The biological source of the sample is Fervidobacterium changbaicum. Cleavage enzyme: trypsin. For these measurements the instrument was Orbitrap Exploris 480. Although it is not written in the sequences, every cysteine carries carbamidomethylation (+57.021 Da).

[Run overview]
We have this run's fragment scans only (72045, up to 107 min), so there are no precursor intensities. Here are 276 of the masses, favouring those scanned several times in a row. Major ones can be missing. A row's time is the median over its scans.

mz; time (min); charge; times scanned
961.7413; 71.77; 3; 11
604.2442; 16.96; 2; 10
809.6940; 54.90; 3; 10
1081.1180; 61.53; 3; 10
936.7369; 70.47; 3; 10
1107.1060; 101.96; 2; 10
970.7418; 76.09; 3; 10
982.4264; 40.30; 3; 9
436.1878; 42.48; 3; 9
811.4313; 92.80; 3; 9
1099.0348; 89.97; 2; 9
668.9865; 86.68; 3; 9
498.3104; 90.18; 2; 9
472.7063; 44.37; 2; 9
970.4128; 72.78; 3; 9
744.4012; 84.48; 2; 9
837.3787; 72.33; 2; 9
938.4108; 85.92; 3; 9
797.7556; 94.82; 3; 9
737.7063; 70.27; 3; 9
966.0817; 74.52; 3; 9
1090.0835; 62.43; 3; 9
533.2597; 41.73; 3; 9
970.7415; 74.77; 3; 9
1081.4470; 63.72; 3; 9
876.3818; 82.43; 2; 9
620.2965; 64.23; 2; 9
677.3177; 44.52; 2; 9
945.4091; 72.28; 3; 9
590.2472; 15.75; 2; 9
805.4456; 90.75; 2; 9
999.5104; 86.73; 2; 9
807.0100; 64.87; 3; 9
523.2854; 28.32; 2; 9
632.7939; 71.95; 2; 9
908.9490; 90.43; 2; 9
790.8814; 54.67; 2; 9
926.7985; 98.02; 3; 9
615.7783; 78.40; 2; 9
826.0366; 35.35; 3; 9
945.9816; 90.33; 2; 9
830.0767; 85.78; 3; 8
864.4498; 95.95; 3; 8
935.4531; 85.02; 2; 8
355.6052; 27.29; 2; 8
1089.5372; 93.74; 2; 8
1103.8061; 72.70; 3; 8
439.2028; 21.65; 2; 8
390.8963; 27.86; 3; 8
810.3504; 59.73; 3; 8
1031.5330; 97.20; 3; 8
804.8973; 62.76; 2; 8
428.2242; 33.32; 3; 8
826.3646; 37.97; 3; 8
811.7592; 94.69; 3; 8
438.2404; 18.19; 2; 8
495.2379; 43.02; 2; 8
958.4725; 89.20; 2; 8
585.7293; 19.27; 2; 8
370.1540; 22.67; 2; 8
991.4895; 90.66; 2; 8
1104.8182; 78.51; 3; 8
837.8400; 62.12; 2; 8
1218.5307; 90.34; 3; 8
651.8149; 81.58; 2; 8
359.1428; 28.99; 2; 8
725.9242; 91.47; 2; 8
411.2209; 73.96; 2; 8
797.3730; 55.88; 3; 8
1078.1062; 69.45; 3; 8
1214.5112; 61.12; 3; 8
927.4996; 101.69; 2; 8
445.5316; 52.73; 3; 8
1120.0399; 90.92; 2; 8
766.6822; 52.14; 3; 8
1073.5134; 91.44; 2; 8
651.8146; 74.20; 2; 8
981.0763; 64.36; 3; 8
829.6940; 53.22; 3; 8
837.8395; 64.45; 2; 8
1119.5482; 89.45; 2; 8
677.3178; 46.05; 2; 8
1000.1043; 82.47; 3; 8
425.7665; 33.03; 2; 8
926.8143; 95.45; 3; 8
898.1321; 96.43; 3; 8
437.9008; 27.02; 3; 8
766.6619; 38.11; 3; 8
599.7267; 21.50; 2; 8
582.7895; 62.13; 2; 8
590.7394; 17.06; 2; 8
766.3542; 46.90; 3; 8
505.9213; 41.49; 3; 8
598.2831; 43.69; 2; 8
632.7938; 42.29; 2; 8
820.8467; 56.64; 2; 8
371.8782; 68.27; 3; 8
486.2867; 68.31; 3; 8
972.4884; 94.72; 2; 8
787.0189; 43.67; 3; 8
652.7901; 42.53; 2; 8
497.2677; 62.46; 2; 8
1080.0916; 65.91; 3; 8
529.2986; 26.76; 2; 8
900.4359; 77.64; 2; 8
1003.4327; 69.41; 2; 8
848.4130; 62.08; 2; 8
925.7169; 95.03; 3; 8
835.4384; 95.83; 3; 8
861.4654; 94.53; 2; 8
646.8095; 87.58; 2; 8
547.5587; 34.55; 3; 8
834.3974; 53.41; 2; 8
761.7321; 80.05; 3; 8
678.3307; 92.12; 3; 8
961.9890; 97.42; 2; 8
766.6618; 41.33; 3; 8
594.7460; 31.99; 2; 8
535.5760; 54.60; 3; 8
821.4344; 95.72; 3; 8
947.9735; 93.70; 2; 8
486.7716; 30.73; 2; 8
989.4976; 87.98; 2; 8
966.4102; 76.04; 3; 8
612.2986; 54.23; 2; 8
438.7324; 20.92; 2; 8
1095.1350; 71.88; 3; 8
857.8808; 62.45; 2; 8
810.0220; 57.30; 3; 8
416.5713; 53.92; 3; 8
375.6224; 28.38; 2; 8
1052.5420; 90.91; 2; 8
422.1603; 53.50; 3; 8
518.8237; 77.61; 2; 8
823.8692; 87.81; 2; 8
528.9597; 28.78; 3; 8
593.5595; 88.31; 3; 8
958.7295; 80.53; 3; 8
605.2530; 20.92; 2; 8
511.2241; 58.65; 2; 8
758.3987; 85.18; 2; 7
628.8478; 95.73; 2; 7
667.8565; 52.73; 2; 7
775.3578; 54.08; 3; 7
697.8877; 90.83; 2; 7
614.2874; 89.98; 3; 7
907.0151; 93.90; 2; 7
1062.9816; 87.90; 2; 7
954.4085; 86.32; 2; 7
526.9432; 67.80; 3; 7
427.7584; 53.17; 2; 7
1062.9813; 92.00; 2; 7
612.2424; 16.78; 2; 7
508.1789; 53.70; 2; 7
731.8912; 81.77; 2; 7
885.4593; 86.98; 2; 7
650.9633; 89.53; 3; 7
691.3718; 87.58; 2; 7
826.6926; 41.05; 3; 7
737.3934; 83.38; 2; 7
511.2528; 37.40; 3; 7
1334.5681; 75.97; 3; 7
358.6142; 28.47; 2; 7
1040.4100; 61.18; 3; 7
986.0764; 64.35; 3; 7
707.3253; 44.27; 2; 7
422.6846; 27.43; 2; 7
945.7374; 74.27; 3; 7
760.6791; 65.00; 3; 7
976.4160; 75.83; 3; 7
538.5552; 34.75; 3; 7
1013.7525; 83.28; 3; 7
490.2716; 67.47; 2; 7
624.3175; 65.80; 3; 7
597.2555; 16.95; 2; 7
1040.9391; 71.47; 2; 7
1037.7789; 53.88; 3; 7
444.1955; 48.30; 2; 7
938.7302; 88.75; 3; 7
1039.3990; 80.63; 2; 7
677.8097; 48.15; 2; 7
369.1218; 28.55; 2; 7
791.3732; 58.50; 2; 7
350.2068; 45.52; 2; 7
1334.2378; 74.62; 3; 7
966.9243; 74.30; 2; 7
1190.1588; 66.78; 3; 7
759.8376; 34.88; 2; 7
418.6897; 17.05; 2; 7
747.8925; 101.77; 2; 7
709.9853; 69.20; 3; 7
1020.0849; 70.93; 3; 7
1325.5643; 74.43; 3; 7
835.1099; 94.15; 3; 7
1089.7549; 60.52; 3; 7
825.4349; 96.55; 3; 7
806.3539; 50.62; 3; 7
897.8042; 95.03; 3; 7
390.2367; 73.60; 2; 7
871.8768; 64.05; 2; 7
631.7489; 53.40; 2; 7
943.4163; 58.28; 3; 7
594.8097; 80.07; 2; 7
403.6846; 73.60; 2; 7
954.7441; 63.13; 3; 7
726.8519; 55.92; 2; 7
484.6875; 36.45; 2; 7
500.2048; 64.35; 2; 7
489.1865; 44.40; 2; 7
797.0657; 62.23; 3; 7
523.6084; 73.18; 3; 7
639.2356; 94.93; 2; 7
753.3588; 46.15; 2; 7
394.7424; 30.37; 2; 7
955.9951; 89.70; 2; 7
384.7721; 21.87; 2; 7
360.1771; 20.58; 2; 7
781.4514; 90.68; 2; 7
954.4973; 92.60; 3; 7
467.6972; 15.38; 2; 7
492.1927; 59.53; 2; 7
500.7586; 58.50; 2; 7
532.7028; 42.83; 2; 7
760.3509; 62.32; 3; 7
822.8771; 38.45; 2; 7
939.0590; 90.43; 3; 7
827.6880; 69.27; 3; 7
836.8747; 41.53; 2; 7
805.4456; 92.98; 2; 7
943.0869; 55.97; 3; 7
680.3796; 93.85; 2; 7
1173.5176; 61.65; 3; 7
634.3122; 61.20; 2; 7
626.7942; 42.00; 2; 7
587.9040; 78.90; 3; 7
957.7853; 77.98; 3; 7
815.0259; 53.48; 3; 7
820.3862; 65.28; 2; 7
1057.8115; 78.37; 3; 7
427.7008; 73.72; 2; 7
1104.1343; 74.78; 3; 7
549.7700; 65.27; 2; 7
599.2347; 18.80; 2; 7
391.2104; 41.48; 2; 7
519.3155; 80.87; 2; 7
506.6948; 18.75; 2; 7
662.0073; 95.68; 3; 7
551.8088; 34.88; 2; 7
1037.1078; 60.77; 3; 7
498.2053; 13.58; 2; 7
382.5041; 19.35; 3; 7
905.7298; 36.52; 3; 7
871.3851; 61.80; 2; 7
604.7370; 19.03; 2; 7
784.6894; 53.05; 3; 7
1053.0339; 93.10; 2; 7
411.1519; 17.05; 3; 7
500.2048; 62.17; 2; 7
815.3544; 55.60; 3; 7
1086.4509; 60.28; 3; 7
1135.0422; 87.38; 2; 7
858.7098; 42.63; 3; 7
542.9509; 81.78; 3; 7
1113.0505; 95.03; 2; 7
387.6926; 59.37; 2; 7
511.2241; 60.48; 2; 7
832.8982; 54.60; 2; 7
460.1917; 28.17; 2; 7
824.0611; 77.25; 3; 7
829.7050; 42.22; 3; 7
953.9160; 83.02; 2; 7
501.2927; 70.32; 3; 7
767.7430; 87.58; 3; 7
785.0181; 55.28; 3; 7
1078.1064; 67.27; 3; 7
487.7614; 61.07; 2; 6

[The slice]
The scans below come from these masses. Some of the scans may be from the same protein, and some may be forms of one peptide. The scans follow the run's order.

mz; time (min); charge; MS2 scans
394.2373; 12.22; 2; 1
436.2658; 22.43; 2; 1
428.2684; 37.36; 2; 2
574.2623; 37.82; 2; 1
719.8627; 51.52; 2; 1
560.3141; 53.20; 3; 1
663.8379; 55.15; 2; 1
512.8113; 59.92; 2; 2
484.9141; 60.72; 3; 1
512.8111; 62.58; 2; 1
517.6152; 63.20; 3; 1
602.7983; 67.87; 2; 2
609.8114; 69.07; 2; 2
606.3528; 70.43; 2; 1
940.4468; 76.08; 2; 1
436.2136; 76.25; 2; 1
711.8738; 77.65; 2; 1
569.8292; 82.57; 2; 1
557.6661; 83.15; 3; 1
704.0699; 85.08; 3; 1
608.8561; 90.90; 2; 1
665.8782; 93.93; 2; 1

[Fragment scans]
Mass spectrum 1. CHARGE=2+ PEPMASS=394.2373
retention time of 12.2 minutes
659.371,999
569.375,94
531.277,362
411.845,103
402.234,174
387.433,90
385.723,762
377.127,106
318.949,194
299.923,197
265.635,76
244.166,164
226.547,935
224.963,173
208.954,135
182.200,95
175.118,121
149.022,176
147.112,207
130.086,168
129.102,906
Annotated peaks: 129.10: y(1)-H2O, 130.09: y(1)-NH3, 147.11: y(1), 244.17: y(2), 385.72: precursor-NH3²⁺, 402.23: y(4), 531.28: y(5), 659.37: y(6)
Top hit: KKETGPK
Certainty: 99%
Next best: none found

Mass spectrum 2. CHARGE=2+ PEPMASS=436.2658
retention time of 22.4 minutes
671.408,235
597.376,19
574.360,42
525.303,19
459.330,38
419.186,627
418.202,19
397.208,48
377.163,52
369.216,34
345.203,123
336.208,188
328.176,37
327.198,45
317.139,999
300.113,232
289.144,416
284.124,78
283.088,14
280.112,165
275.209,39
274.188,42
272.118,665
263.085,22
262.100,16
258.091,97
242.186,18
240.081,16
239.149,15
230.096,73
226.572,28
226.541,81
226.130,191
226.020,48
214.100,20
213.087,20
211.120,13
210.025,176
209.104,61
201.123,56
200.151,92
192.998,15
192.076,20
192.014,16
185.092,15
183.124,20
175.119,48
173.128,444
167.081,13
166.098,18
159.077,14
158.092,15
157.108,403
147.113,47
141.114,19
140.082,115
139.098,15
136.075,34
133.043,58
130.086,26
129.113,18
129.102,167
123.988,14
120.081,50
Annotated peaks: 129.10: y(1)-H2O, 130.09: y(1)-NH3, 147.11: y(1), 173.13: a(2), 201.12: b(2), 275.21: y(2), 336.21: y(6)²⁺, 459.33: y(4), 574.36: y(5), 671.41: y(6)
Top hit: SIPDALKK
Certainty: 75%
Next best: none found

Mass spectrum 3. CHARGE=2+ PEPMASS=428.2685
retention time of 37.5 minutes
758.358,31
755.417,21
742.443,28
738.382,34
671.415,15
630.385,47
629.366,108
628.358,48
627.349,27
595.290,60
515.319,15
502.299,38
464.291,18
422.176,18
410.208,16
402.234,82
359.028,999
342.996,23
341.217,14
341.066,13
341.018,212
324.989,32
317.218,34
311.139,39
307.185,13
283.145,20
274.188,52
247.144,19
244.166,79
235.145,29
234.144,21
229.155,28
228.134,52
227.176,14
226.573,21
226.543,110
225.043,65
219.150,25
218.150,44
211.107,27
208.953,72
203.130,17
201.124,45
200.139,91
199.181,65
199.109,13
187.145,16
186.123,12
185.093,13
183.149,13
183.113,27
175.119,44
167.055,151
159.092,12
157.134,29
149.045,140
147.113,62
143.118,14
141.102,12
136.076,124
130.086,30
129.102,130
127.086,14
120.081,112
Annotated peaks: 129.10: y(1)-H2O, 130.09: y(1)-NH3, 147.11: y(1), 200.14: a(2), 211.11: b(2)-NH3, 228.13: b(2), 234.14: y(2), 341.22: b(3), 402.23: y(4), 515.32: y(5), 742.44: y(7)
Top hit: LNILPASK
Certainty: 80%
Next best: none found

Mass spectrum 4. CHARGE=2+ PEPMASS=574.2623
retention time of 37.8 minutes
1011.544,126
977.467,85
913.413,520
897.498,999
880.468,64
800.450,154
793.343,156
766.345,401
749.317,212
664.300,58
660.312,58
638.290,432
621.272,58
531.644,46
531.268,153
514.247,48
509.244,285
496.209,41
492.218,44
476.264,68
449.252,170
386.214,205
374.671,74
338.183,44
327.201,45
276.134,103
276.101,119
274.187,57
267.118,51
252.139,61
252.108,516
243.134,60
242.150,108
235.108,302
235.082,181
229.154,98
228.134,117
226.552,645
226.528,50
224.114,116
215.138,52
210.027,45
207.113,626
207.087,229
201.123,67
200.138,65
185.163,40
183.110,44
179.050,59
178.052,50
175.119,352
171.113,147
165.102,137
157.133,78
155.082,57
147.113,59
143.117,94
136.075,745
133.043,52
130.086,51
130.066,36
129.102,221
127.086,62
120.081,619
Annotated peaks: 120.08: F immonium, 136.08: Y immonium, 175.12: y(1), 207.11: a(2), 235.11: b(2), 276.13: internal-FQ, 338.18: y(2), 374.67: y(6)-H2O²⁺, 492.22: b(4)-H2O, 509.24: y(4), 621.27: b(5)-H2O, 638.29: y(5), 749.32: y(6)-NH3, 766.35: y(6), 913.41: y(7)
Top hit: AYFQEGNYR
Certainty: 99%
Next best: none found

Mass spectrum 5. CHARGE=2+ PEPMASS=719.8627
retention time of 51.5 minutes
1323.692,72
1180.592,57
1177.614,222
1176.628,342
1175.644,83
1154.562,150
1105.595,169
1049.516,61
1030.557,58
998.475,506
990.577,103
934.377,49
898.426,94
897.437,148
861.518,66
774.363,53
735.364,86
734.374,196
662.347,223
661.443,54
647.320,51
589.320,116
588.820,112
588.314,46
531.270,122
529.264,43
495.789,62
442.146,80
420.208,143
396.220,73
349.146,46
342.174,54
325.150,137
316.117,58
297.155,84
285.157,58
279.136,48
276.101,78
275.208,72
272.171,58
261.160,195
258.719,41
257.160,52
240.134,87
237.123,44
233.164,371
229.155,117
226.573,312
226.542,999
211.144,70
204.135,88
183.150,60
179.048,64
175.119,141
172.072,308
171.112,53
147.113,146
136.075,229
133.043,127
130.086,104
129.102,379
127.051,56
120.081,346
Annotated peaks: 129.10: y(1)-H2O, 130.09: y(1)-NH3, 136.08: Y immonium, 147.11: y(1), 172.07: b(2), 204.14: y(2), 257.16: a(3), 285.16: b(3), 325.15: b(4)-NH3, 342.17: b(4), 420.21: y(4), 734.37: y(7), 774.36: b(8)-H2O, 897.44: y(8), 998.48: y(9), 1154.56: y(11)
Top hit: GNLGVTYSNITDGK
Certainty: 99%
Next best: none found

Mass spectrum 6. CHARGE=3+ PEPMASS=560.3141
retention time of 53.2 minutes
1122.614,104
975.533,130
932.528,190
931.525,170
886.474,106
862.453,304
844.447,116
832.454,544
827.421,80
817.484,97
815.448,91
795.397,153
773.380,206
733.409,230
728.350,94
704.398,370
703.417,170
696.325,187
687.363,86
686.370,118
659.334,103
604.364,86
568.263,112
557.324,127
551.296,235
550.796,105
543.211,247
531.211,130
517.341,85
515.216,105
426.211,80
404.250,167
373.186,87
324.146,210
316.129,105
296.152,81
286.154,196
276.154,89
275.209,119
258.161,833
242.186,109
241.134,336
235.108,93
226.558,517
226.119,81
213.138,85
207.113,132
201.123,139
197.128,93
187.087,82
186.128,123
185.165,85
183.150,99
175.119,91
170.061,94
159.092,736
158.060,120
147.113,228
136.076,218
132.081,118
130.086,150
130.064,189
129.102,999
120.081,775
Annotated peaks: 120.08: F immonium, 129.10: y(1)-H2O, 130.09: y(1)-NH3, 147.11: y(1), 275.21: y(2), 557.32: b(5), 604.36: y(5), 687.36: b(6)-NH3, 704.40: b(6), 733.41: y(6), 817.48: b(7), 844.45: y(7)-H2O, 862.45: y(7), 975.53: y(8), 1122.61: y(9)
Top hit: KVLESFLEEDTLKK
Certainty: 99%
Next best: none found

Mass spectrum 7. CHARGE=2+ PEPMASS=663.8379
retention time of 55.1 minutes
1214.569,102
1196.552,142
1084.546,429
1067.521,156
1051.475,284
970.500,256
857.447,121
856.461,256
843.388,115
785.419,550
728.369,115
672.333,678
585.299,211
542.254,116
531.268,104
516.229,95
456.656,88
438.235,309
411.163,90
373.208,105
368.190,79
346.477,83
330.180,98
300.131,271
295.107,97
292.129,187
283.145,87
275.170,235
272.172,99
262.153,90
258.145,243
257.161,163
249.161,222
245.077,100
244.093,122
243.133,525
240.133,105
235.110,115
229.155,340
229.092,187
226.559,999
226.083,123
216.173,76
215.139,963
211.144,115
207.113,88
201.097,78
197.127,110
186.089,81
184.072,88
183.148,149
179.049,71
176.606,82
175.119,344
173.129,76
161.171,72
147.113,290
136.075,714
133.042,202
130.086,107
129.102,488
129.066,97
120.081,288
Annotated peaks: 120.08: F immonium, 129.10: y(1)-H2O, 130.09: y(1)-NH3, 136.08: Y immonium, 147.11: y(1), 186.09: internal-NA, 201.10: internal-NN-CO, 215.14: a(2), 226.08: internal-EN-H2O, 229.09: internal-NN, 243.13: b(2), 244.09: internal-EN, 257.16: y(2)-H2O, 258.15: y(2)-NH3, 275.17: y(2), 292.13: internal-YQ, 300.13: internal-NNA, 438.24: y(3), 542.25: b(5), 585.30: y(4), 672.33: y(5), 785.42: y(6), 856.46: y(7), 970.50: y(8), 1067.52: y(9)-NH3, 1084.55: y(9), 1196.55: y(10)-NH3
Top hit: IENNALSFYQK
Certainty: 99%
Next best: none found

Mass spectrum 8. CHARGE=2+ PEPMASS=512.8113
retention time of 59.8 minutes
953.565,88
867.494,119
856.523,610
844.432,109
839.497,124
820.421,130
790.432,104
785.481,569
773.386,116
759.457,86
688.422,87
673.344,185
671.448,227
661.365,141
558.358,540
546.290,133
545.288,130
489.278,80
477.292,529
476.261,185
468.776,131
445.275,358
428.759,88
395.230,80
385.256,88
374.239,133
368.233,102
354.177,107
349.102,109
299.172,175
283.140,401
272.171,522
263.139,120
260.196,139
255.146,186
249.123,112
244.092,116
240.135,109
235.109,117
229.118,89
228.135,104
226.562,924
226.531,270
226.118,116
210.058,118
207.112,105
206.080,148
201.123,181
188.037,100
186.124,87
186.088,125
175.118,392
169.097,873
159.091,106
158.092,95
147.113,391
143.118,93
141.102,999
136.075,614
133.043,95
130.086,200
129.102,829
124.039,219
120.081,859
Annotated peaks: 129.10: y(1)-H2O, 130.09: y(1)-NH3, 141.10: a(2), 147.11: y(1), 169.10: b(2), 240.14: b(3), 260.20: y(2), 283.14: internal-PAN, 299.17: internal-ANL, 354.18: b(4), 374.24: y(3), 428.76: y(8)²⁺, 445.28: y(4), 468.78: y(9)-NH3²⁺, 477.29: y(9)²⁺, 558.36: y(5), 671.45: y(6), 785.48: y(7), 839.50: y(8)-NH3, 856.52: y(8), 953.57: y(9)
Top hit: APANLLANLK
Certainty: 99%
Next best: none found

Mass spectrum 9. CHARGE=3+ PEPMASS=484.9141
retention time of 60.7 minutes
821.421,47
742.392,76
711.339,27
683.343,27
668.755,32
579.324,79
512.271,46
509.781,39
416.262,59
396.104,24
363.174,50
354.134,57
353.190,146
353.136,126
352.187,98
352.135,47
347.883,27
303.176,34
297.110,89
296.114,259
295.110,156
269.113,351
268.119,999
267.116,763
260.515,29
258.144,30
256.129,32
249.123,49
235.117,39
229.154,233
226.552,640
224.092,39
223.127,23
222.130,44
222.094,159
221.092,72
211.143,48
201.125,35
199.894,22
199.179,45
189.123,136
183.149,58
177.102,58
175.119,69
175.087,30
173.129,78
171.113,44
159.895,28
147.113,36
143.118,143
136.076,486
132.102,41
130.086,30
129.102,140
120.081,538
Annotated peaks: 120.08: F immonium, 136.08: Y immonium, 175.12: y(1), 235.12: b(2), 303.18: y(2), 416.26: y(3), 579.32: y(4), 711.34: b(6), 742.39: y(5)
Top hit: HPLDTFYYIQR
Certainty: 98%
Next best: none found

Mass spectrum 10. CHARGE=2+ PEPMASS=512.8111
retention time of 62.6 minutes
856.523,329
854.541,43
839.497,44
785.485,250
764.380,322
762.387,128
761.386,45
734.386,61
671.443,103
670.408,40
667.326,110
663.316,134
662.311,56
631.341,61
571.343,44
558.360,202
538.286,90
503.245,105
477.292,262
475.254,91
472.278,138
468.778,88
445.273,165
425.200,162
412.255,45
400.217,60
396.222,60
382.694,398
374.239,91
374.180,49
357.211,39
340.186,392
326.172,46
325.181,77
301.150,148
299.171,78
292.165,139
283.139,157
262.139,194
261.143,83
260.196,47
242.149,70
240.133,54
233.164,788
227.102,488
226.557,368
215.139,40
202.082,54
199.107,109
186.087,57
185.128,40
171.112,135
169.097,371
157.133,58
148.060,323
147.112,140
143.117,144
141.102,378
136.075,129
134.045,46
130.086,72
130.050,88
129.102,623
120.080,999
Same precursor as scan 8, but 3 min later. Recurring here: that scan's y(2), y(3), y(4), y(5), y(6), y(7), y(8) and y(9)²⁺.
Annotated peaks: 129.10: y(1)-H2O, 130.09: y(1)-NH3, 141.10: a(2), 147.11: y(1), 169.10: b(2), 240.13: b(3), 260.20: y(2), 283.14: internal-PAN, 299.17: internal-ANL, 357.21: y(3)-NH3, 374.24: y(3), 396.22: internal-PANL, 412.26: internal-ANLL, 445.27: y(4), 468.78: y(9)-NH3²⁺, 477.29: y(9)²⁺, 558.36: y(5), 671.44: y(6), 785.49: y(7), 839.50: y(8)-NH3, 856.52: y(8)
Top hit: APANLLANLK
Certainty: 99%
Next best: none found
Further peaks fit a co-eluting peptide: AVALVVPEVK (2+, m/z 512.82): 171.11: b(2), 242.15: b(3), 472.28: y(4), 571.34: y(5), 670.41: y(6)

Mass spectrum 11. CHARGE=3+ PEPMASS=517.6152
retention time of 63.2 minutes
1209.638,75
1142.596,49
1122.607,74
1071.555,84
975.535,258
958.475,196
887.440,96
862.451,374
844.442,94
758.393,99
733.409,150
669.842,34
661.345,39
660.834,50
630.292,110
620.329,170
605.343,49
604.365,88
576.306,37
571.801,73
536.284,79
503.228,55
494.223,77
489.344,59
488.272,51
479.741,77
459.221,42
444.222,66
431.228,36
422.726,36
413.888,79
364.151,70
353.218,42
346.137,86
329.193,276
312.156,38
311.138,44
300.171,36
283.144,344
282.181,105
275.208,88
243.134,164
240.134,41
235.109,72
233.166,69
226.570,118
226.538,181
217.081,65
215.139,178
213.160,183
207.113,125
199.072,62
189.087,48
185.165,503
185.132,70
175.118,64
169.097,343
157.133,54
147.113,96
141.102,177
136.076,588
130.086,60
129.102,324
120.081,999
Against scan 6, this peptide measures about 128.10 Da lighter. Recurring here: that scan's y(1), y(2), y(5), y(6), y(7), y(8) and y(9). Shifted by that mass: scan 6's b(6) to 576.31 (b(5) here).
Annotated peaks: 120.08: F immonium, 129.10: y(1)-H2O, 130.09: y(1)-NH3, 147.11: y(1), 185.17: a(2), 213.16: b(2), 275.21: y(2), 346.14: internal-ESF-H2O, 364.15: internal-ESF, 422.73: y(7)-H2O²⁺, 488.27: y(8)²⁺, 489.34: y(4), 576.31: b(5), 604.37: y(5), 660.83: y(11)-H2O²⁺, 669.84: y(11)²⁺, 733.41: y(6), 844.44: y(7)-H2O, 862.45: y(7), 975.54: y(8), 1122.61: y(9), 1209.64: y(10)
Top hit: VLESFLEEDTLKK
Certainty: 99%
Next best: none found
Further peaks fit a co-eluting peptide: FYPALAEKWDGPR (3+, m/z 517.26): 175.12: y(1), 311.14: b(2), 329.19: y(3), 444.22: y(4), 758.39: y(6), 887.44: y(7), 958.48: y(8), 1071.56: y(9), 1142.60: y(10)

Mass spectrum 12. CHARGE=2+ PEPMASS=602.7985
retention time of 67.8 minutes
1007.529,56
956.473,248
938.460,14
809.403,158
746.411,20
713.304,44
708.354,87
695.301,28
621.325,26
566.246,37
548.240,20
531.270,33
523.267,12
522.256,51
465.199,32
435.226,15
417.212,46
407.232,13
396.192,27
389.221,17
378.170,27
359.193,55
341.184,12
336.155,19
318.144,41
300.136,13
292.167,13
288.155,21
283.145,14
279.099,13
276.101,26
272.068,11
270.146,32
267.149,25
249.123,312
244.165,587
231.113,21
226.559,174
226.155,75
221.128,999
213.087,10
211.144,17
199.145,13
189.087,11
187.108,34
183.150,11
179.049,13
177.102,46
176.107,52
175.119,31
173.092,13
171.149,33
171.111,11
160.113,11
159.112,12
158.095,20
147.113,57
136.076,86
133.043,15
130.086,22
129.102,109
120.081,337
Annotated peaks: 120.08: F immonium, 129.10: y(1)-H2O, 130.09: y(1)-NH3, 136.08: Y immonium, 147.11: y(1), 159.11: internal-SV-CO, 187.11: internal-SV, 189.09: internal-TS, 213.09: internal-DP, 221.13: a(2), 226.16: y(2)-H2O, 231.11: b(2)-H2O, 244.17: y(2), 249.12: b(2), 270.15: internal-TSV-H2O, 279.10: internal-YD, 288.16: internal-TSV, 318.14: internal-FTS-H2O, 336.16: internal-FTS, 341.18: y(3)-H2O, 359.19: y(3), 396.19: b(3), 435.23: internal-FTSV, 465.20: internal-SVYD, 522.26: y(4), 621.33: y(5), 708.35: y(6), 809.40: y(7), 938.46: y(8)-H2O, 956.47: y(8)
Top hit: TFFTSVYDPK
Certainty: 99%
Next best: none found

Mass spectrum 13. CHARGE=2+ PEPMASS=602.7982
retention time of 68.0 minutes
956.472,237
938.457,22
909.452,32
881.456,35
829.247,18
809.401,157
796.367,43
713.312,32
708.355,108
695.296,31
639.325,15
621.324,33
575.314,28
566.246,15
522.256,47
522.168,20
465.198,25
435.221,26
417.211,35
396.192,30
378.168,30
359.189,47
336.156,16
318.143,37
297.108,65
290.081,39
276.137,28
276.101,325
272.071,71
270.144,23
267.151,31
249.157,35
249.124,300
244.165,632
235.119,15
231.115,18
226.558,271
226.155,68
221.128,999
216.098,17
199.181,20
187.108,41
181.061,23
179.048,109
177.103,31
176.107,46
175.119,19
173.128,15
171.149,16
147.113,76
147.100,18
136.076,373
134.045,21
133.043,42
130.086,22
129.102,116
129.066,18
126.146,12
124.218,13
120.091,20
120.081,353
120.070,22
The same precursor as scan 12 and at about the same time. Recurring here: scan 12's y(1), y(2), y(3), y(4), y(5), y(6), y(7) and y(8).
Annotated peaks: 120.08: F immonium, 129.10: y(1)-H2O, 130.09: y(1)-NH3, 136.08: Y immonium, 147.11: y(1), 187.11: internal-SV, 221.13: a(2), 226.16: y(2)-H2O, 231.12: b(2)-H2O, 244.17: y(2), 249.12: b(2), 318.14: internal-FTS-H2O, 336.16: internal-FTS, 359.19: y(3), 378.17: internal-VYD, 396.19: b(3), 435.22: internal-FTSV, 465.20: internal-SVYD, 522.26: y(4), 621.32: y(5), 708.36: y(6), 809.40: y(7), 938.46: y(8)-H2O, 956.47: y(8)
Top hit: TFFTSVYDPK
Certainty: 99%
Next best: none found

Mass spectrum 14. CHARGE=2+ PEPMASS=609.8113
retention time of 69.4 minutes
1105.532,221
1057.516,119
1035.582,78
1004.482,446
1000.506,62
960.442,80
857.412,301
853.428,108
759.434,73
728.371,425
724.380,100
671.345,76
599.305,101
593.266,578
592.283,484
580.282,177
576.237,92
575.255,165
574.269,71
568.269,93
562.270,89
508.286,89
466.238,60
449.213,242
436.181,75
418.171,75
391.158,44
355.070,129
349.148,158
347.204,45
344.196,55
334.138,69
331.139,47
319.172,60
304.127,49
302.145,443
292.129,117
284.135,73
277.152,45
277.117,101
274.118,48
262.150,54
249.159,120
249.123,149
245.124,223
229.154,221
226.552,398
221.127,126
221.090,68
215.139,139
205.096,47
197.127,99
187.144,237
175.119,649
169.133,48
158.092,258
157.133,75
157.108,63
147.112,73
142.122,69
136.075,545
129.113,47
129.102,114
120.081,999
Annotated peaks: 120.08: F immonium, 129.11: R immonium, 136.08: Y immonium, 157.11: y(1)-H2O, 158.09: y(1)-NH3, 175.12: y(1), 187.14: a(2), 197.13: b(2)-H2O, 215.14: b(2), 221.09: internal-GY, 221.13: internal-TF-CO, 249.12: internal-TF, 249.16: internal-YI-CO, 277.12: internal-FE, 277.15: internal-YI, 334.14: internal-FEG, 344.20: b(3)-H2O, 508.29: y(4), 671.35: y(5), 728.37: y(6), 857.41: y(7), 1004.48: y(8), 1105.53: y(9)
Top hit: ITFEGYGYIR
Certainty: 99%
Next best: none found

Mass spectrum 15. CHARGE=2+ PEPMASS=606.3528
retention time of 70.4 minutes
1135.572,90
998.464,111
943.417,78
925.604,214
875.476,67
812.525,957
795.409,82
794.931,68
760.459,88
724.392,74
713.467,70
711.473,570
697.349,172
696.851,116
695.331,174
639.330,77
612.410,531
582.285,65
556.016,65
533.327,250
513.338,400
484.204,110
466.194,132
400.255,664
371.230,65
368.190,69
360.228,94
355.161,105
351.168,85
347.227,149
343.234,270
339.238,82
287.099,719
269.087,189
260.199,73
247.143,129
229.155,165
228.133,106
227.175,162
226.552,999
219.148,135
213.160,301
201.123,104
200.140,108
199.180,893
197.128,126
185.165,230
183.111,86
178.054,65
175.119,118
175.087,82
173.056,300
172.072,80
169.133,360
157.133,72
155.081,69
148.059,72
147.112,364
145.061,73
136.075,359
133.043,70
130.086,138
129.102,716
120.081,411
Annotated peaks: 129.10: y(1)-H2O, 130.09: y(1)-NH3, 145.06: a(2), 147.11: y(1), 155.08: internal-GP, 169.13: internal-PV-CO, 172.07: internal-GN, 173.06: b(2), 183.11: internal-TV-H2O, 185.17: internal-VL-CO, 197.13: internal-PV, 200.14: internal-NL-CO, 201.12: internal-TV, 213.16: internal-VL, 228.13: internal-NL, 229.16: y(2)-NH3, 269.09: b(3)-H2O, 287.10: b(3), 343.23: y(3), 400.26: y(4), 484.20: b(5)-NH3, 513.34: y(5), 582.29: b(6)-H2O, 612.41: y(6), 711.47: y(7), 812.53: y(8), 925.60: y(9)
Top hit: DGNLTVVLGPVK
Certainty: 99%
Next best: none found

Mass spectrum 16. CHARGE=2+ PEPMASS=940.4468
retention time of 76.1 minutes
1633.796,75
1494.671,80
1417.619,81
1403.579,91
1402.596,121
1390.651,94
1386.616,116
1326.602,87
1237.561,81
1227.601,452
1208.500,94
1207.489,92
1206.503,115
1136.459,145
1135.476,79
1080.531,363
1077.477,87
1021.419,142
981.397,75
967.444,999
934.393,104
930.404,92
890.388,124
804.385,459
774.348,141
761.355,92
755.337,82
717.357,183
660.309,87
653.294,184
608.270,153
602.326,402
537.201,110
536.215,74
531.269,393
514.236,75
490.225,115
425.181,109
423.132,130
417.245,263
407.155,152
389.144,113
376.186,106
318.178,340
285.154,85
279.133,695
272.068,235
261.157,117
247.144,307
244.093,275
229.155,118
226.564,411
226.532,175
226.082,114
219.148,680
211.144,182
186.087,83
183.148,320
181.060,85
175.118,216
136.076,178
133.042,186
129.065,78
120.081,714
Annotated peaks: 120.08: F immonium, 136.08: Y immonium, 186.09: internal-GQ, 219.15: a(2), 226.08: internal-EN-H2O, 244.09: internal-EN, 247.14: b(2), 261.16: y(3), 285.15: internal-GQV, 318.18: y(4), 376.19: b(3), 389.14: internal-ENY-H2O, 407.16: internal-ENY, 417.25: y(5), 425.18: internal-NYF, 490.23: b(4), 602.33: y(7), 653.29: b(5), 717.36: y(8), 804.39: y(9), 967.44: y(10), 1080.53: y(11), 1227.60: y(12), 1390.65: y(13)
Top hit: FVENYFIYSDGQVGGGK
Certainty: 99%
Next best: none found

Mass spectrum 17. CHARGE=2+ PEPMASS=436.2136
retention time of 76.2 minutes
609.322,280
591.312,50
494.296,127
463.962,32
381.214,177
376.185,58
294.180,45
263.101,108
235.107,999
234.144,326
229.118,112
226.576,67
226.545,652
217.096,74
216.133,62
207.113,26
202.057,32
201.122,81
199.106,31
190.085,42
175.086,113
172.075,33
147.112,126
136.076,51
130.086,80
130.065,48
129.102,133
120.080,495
Annotated peaks: 120.08: F immonium, 129.10: y(1)-H2O, 130.09: y(1)-NH3, 147.11: y(1), 201.12: internal-DL-CO, 216.13: y(2)-H2O, 229.12: internal-DL, 234.14: y(2), 235.11: a(2), 263.10: b(2), 376.19: internal-FDL, 381.21: y(3), 494.30: y(4), 591.31: y(5)-H2O, 609.32: y(5)
Top hit: DFDLFSK
Certainty: 99%
Next best: none found

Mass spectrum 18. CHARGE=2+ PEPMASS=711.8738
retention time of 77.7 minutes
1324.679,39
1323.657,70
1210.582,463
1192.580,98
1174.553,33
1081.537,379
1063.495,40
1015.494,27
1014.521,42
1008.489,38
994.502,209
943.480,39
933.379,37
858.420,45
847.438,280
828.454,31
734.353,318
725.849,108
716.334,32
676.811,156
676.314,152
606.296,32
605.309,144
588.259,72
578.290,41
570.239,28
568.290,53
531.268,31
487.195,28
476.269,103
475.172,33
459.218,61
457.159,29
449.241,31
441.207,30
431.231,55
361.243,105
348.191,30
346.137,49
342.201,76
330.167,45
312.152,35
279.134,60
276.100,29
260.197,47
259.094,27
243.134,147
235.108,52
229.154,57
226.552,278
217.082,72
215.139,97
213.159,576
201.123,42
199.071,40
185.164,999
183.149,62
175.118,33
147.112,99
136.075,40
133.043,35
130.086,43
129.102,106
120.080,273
Against scan 11, the neutral mass is about 128.09 Da lighter. The peaks in common include that scan's b(2) and y(1). Shifted by that mass: scan 11's y(5) to 476.27 (y(4) here), y(6) to 605.31 (y(5) here), y(7) to 734.35 (y(6) here), y(8) to 847.44 (y(7) here), y(9) to 994.50 (y(8) here).
Annotated peaks: 120.08: F immonium, 129.10: y(1)-H2O, 130.09: y(1)-NH3, 147.11: y(1), 185.16: a(2), 199.07: internal-ES-H2O, 213.16: b(2), 215.14: internal-TL, 217.08: internal-ES, 235.11: internal-SF, 243.13: internal-LE, 259.09: internal-EE, 260.20: y(2), 312.15: internal-LES-H2O, 330.17: internal-LES, 342.20: b(3), 348.19: internal-SFL, 361.24: y(3), 476.27: y(4), 605.31: y(5), 734.35: y(6), 847.44: y(7), 994.50: y(8), 1081.54: y(9), 1192.58: y(10)-H2O, 1210.58: y(10), 1323.66: y(11)
Top hit: VLESFLEEDTLK
Certainty: 99%
Next best: none found

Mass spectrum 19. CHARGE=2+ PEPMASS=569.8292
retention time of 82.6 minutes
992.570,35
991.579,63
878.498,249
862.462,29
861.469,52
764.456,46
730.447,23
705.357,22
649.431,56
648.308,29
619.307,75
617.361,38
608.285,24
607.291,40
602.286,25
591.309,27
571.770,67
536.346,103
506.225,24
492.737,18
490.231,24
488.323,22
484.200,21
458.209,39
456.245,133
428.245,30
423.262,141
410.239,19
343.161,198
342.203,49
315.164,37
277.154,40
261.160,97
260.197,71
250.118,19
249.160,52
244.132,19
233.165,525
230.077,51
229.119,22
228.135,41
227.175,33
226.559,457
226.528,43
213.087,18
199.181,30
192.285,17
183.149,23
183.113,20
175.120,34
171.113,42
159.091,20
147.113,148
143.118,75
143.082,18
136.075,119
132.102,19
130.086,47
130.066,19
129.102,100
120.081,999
Annotated peaks: 120.08: F immonium, 129.10: y(1)-H2O, 130.09: y(1)-NH3, 136.08: Y immonium, 147.11: y(1), 199.18: internal-II-CO, 227.18: internal-II, 228.14: internal-LN, 229.12: internal-DI, 230.08: internal-ND, 233.17: a(2), 249.16: internal-IY-CO, 260.20: y(2), 261.16: b(2), 277.15: internal-IY, 342.20: internal-DII, 343.16: internal-LND, 423.26: y(3), 456.25: internal-LNDI, 490.23: b(4), 536.35: y(4), 649.43: y(5), 764.46: y(6), 861.47: y(7)-NH3, 878.50: y(7), 991.58: y(8)
Top hit: FLNDIIYIK
Certainty: 99%
Next best: none found

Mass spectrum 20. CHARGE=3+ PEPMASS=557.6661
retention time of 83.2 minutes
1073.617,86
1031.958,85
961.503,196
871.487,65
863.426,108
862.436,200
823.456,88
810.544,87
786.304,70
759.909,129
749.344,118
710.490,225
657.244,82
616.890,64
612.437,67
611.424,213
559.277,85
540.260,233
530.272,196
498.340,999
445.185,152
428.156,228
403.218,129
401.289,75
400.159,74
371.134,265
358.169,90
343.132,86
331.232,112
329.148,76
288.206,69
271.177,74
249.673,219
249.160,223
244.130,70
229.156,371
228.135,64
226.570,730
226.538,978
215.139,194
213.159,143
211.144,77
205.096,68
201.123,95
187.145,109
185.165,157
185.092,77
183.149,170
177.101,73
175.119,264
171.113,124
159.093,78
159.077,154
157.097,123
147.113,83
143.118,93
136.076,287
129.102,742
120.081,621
Annotated peaks: 136.08: Y immonium, 175.12: y(1), 249.16: a(2), 249.67: y(4)²⁺, 271.18: y(2)-NH3, 288.21: y(2), 358.17: internal-NDK, 401.29: y(3), 498.34: y(4), 611.42: y(5), 710.49: y(6), 749.34: b(6), 862.44: b(7), 961.50: b(8)
Top hit: YINDKDIVVIPILR
Certainty: 99%
Next best: none found

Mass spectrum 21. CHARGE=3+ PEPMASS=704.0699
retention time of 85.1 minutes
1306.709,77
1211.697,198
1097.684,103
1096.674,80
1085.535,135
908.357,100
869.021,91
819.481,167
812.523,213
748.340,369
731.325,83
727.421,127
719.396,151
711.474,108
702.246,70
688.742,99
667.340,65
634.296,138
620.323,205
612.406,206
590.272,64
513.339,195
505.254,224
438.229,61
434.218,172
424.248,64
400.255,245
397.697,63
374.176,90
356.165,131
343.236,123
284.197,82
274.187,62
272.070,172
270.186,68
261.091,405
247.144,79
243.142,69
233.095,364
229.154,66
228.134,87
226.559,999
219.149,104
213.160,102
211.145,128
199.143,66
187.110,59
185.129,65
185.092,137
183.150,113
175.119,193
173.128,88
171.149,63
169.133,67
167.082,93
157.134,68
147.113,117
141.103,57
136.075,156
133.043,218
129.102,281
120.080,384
Compared with scan 15, the neutral mass is about 898.50 Da heavier. Shared peaks include scan 15's y(1), y(3), y(4), y(5), y(6), y(7) and y(8).
Annotated peaks: 129.10: y(1)-H2O, 147.11: y(1), 229.15: y(2)-NH3, 233.10: a(2), 261.09: b(2), 284.20: internal-LVA, 343.24: y(3), 356.17: b(3)-H2O, 374.18: b(3), 400.26: y(4), 513.34: y(5), 612.41: y(6), 711.47: y(7), 727.42: y(14)²⁺, 812.52: y(8), 819.48: y(16)²⁺, 869.02: y(17)²⁺, 1096.67: y(11), 1097.68: y(11) iso1, 1211.70: y(12)
Top hit: EMLVAINKDGNLTVVLGPVK
Certainty: 99%
Next best: none found

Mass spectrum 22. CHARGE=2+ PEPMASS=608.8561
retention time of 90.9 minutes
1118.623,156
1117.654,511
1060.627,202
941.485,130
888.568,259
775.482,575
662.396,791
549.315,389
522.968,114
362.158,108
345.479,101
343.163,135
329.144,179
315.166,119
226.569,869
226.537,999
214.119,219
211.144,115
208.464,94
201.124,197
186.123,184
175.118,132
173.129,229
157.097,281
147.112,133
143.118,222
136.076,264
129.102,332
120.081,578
Annotated peaks: 120.08: F immonium, 129.10: a(2), 157.10: b(2), 175.12: y(1), 186.12: a(3), 214.12: b(3), 329.14: b(4), 343.16: internal-GGDL, 549.32: y(4), 662.40: y(5), 775.48: y(6), 888.57: y(7), 1060.63: y(9), 1117.65: y(10)
Top hit: VGGDLLIFINR
Certainty: 99%
Next best: none found

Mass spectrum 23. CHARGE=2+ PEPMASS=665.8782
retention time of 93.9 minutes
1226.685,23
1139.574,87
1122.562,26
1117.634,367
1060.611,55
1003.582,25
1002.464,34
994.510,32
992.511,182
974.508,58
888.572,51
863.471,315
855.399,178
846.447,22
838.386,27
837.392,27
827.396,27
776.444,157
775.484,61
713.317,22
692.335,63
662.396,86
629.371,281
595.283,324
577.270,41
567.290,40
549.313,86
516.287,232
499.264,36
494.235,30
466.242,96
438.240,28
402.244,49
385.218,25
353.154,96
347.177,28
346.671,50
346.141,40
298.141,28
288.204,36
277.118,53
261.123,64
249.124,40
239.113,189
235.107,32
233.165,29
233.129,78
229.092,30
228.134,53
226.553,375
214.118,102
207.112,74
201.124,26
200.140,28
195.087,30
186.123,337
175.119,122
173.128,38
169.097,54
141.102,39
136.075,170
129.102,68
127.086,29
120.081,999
Compared with scan 22, the neutral mass is about 114.04 Da heavier. The peaks in common include scan 22's y(1), y(4), y(5), y(6), y(7), y(9) and y(10).
Annotated peaks: 120.08: F immonium, 175.12: y(1), 186.12: a(2), 214.12: b(2), 385.22: y(3)-NH3, 402.24: y(3), 549.31: y(4), 662.40: y(5), 775.48: y(6), 888.57: y(7), 1003.58: y(8), 1060.61: y(9), 1117.63: y(10)
Top hit: NVGGDLLIFINR
Certainty: 99%
Next best: none found
Further peaks fit a co-eluting peptide: THNLEPYFESFINNLR (3+, m/z 665.33): 239.11: b(2), 288.20: y(2), 353.15: b(3), 466.24: b(4), 516.29: y(4), 595.28: b(5), 629.37: y(5), 692.34: b(6), 776.44: y(6), 855.40: b(7), 863.47: y(7), 992.51: y(8), 1002.46: b(8), 1139.57: y(9)

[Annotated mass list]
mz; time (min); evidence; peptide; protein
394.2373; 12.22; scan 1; KKETGPK; upp
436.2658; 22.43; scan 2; SIPDALKK (uncertain); Type II and III secretion system protein (A0ABX5QUK4), if the peptide is right
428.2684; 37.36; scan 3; LNILPASK (uncertain); DUF1282 domain-containing protein (A0ABX5QUX2), if the peptide is right
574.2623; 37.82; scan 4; AYFQEGNYR; DUF1282 domain-containing protein (A0ABX5QUX2)
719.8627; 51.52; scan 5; GNLGVTYSNITDGK; Type II and III secretion system protein (A0ABX5QUK4)
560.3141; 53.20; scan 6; KVLESFLEEDTLKK; Type II and III secretion system protein (A0ABX5QUK4)
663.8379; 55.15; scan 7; IENNALSFYQK; Type II and III secretion system protein (A0ABX5QUK4)
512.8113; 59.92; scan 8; APANLLANLK; Type II and III secretion system protein (A0ABX5QUK4)
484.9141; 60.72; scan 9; HPLDTFYYIQR; DUF1282 domain-containing protein (A0ABX5QUX2)
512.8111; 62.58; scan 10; APANLLANLK; Type II and III secretion system protein (A0ABX5QUK4)
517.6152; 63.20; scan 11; VLESFLEEDTLKK; Type II and III secretion system protein (A0ABX5QUK4)
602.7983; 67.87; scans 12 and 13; TFFTSVYDPK; Type II and III secretion system protein (A0ABX5QUK4)
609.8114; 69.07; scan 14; ITFEGYGYIR; Type II and III secretion system protein (A0ABX5QUK4)
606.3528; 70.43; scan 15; DGNLTVVLGPVK; Type II and III secretion system protein (A0ABX5QUK4)
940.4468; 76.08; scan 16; FVENYFIYSDGQVGGGK; Type II and III secretion system protein (A0ABX5QUK4)
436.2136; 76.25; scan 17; DFDLFSK; Type II and III secretion system protein (A0ABX5QUK4)
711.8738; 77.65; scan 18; VLESFLEEDTLK; Type II and III secretion system protein (A0ABX5QUK4)
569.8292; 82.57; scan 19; FLNDIIYIK; DUF1282 domain-containing protein (A0ABX5QUX2)
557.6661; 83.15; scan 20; YINDKDIVVIPILR; upp
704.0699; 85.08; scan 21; EMLVAINKDGNLTVVLGPVK; Type II and III secretion system protein (A0ABX5QUK4)
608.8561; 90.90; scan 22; VGGDLLIFINR; Type II and III secretion system protein (A0ABX5QUK4)
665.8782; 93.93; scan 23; NVGGDLLIFINR; Type II and III secretion system protein (A0ABX5QUK4)

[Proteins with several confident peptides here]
- Scans 1 and 20: 2 peptides of Uracil phosphoribosyltransferase (upp, A0AAE5XAQ1). These scans cover residues 19-25 and 64-77 of its 207 residues.
- Scans 4, 9 and 19: 3 peptides of DUF1282 domain-containing protein (CBS1_00545, A0ABX5QUX2). These scans cover residues 385-393, 460-468 and 473-483 of its 665 residues. Scan 3 may belong here too.
- Scans 5, 6, 7, 8, 10, 11, 12, 13, 14, 15, 16, 17, 18, 21, 22 and 23: 14 peptides of Type II and III secretion system protein (CBS1_02350, A0ABX5QUK4). These scans cover residues 84-110, 117-130, 133-194, 222-233 and 362-371 of its 414 residues. Scan 2 may belong here too.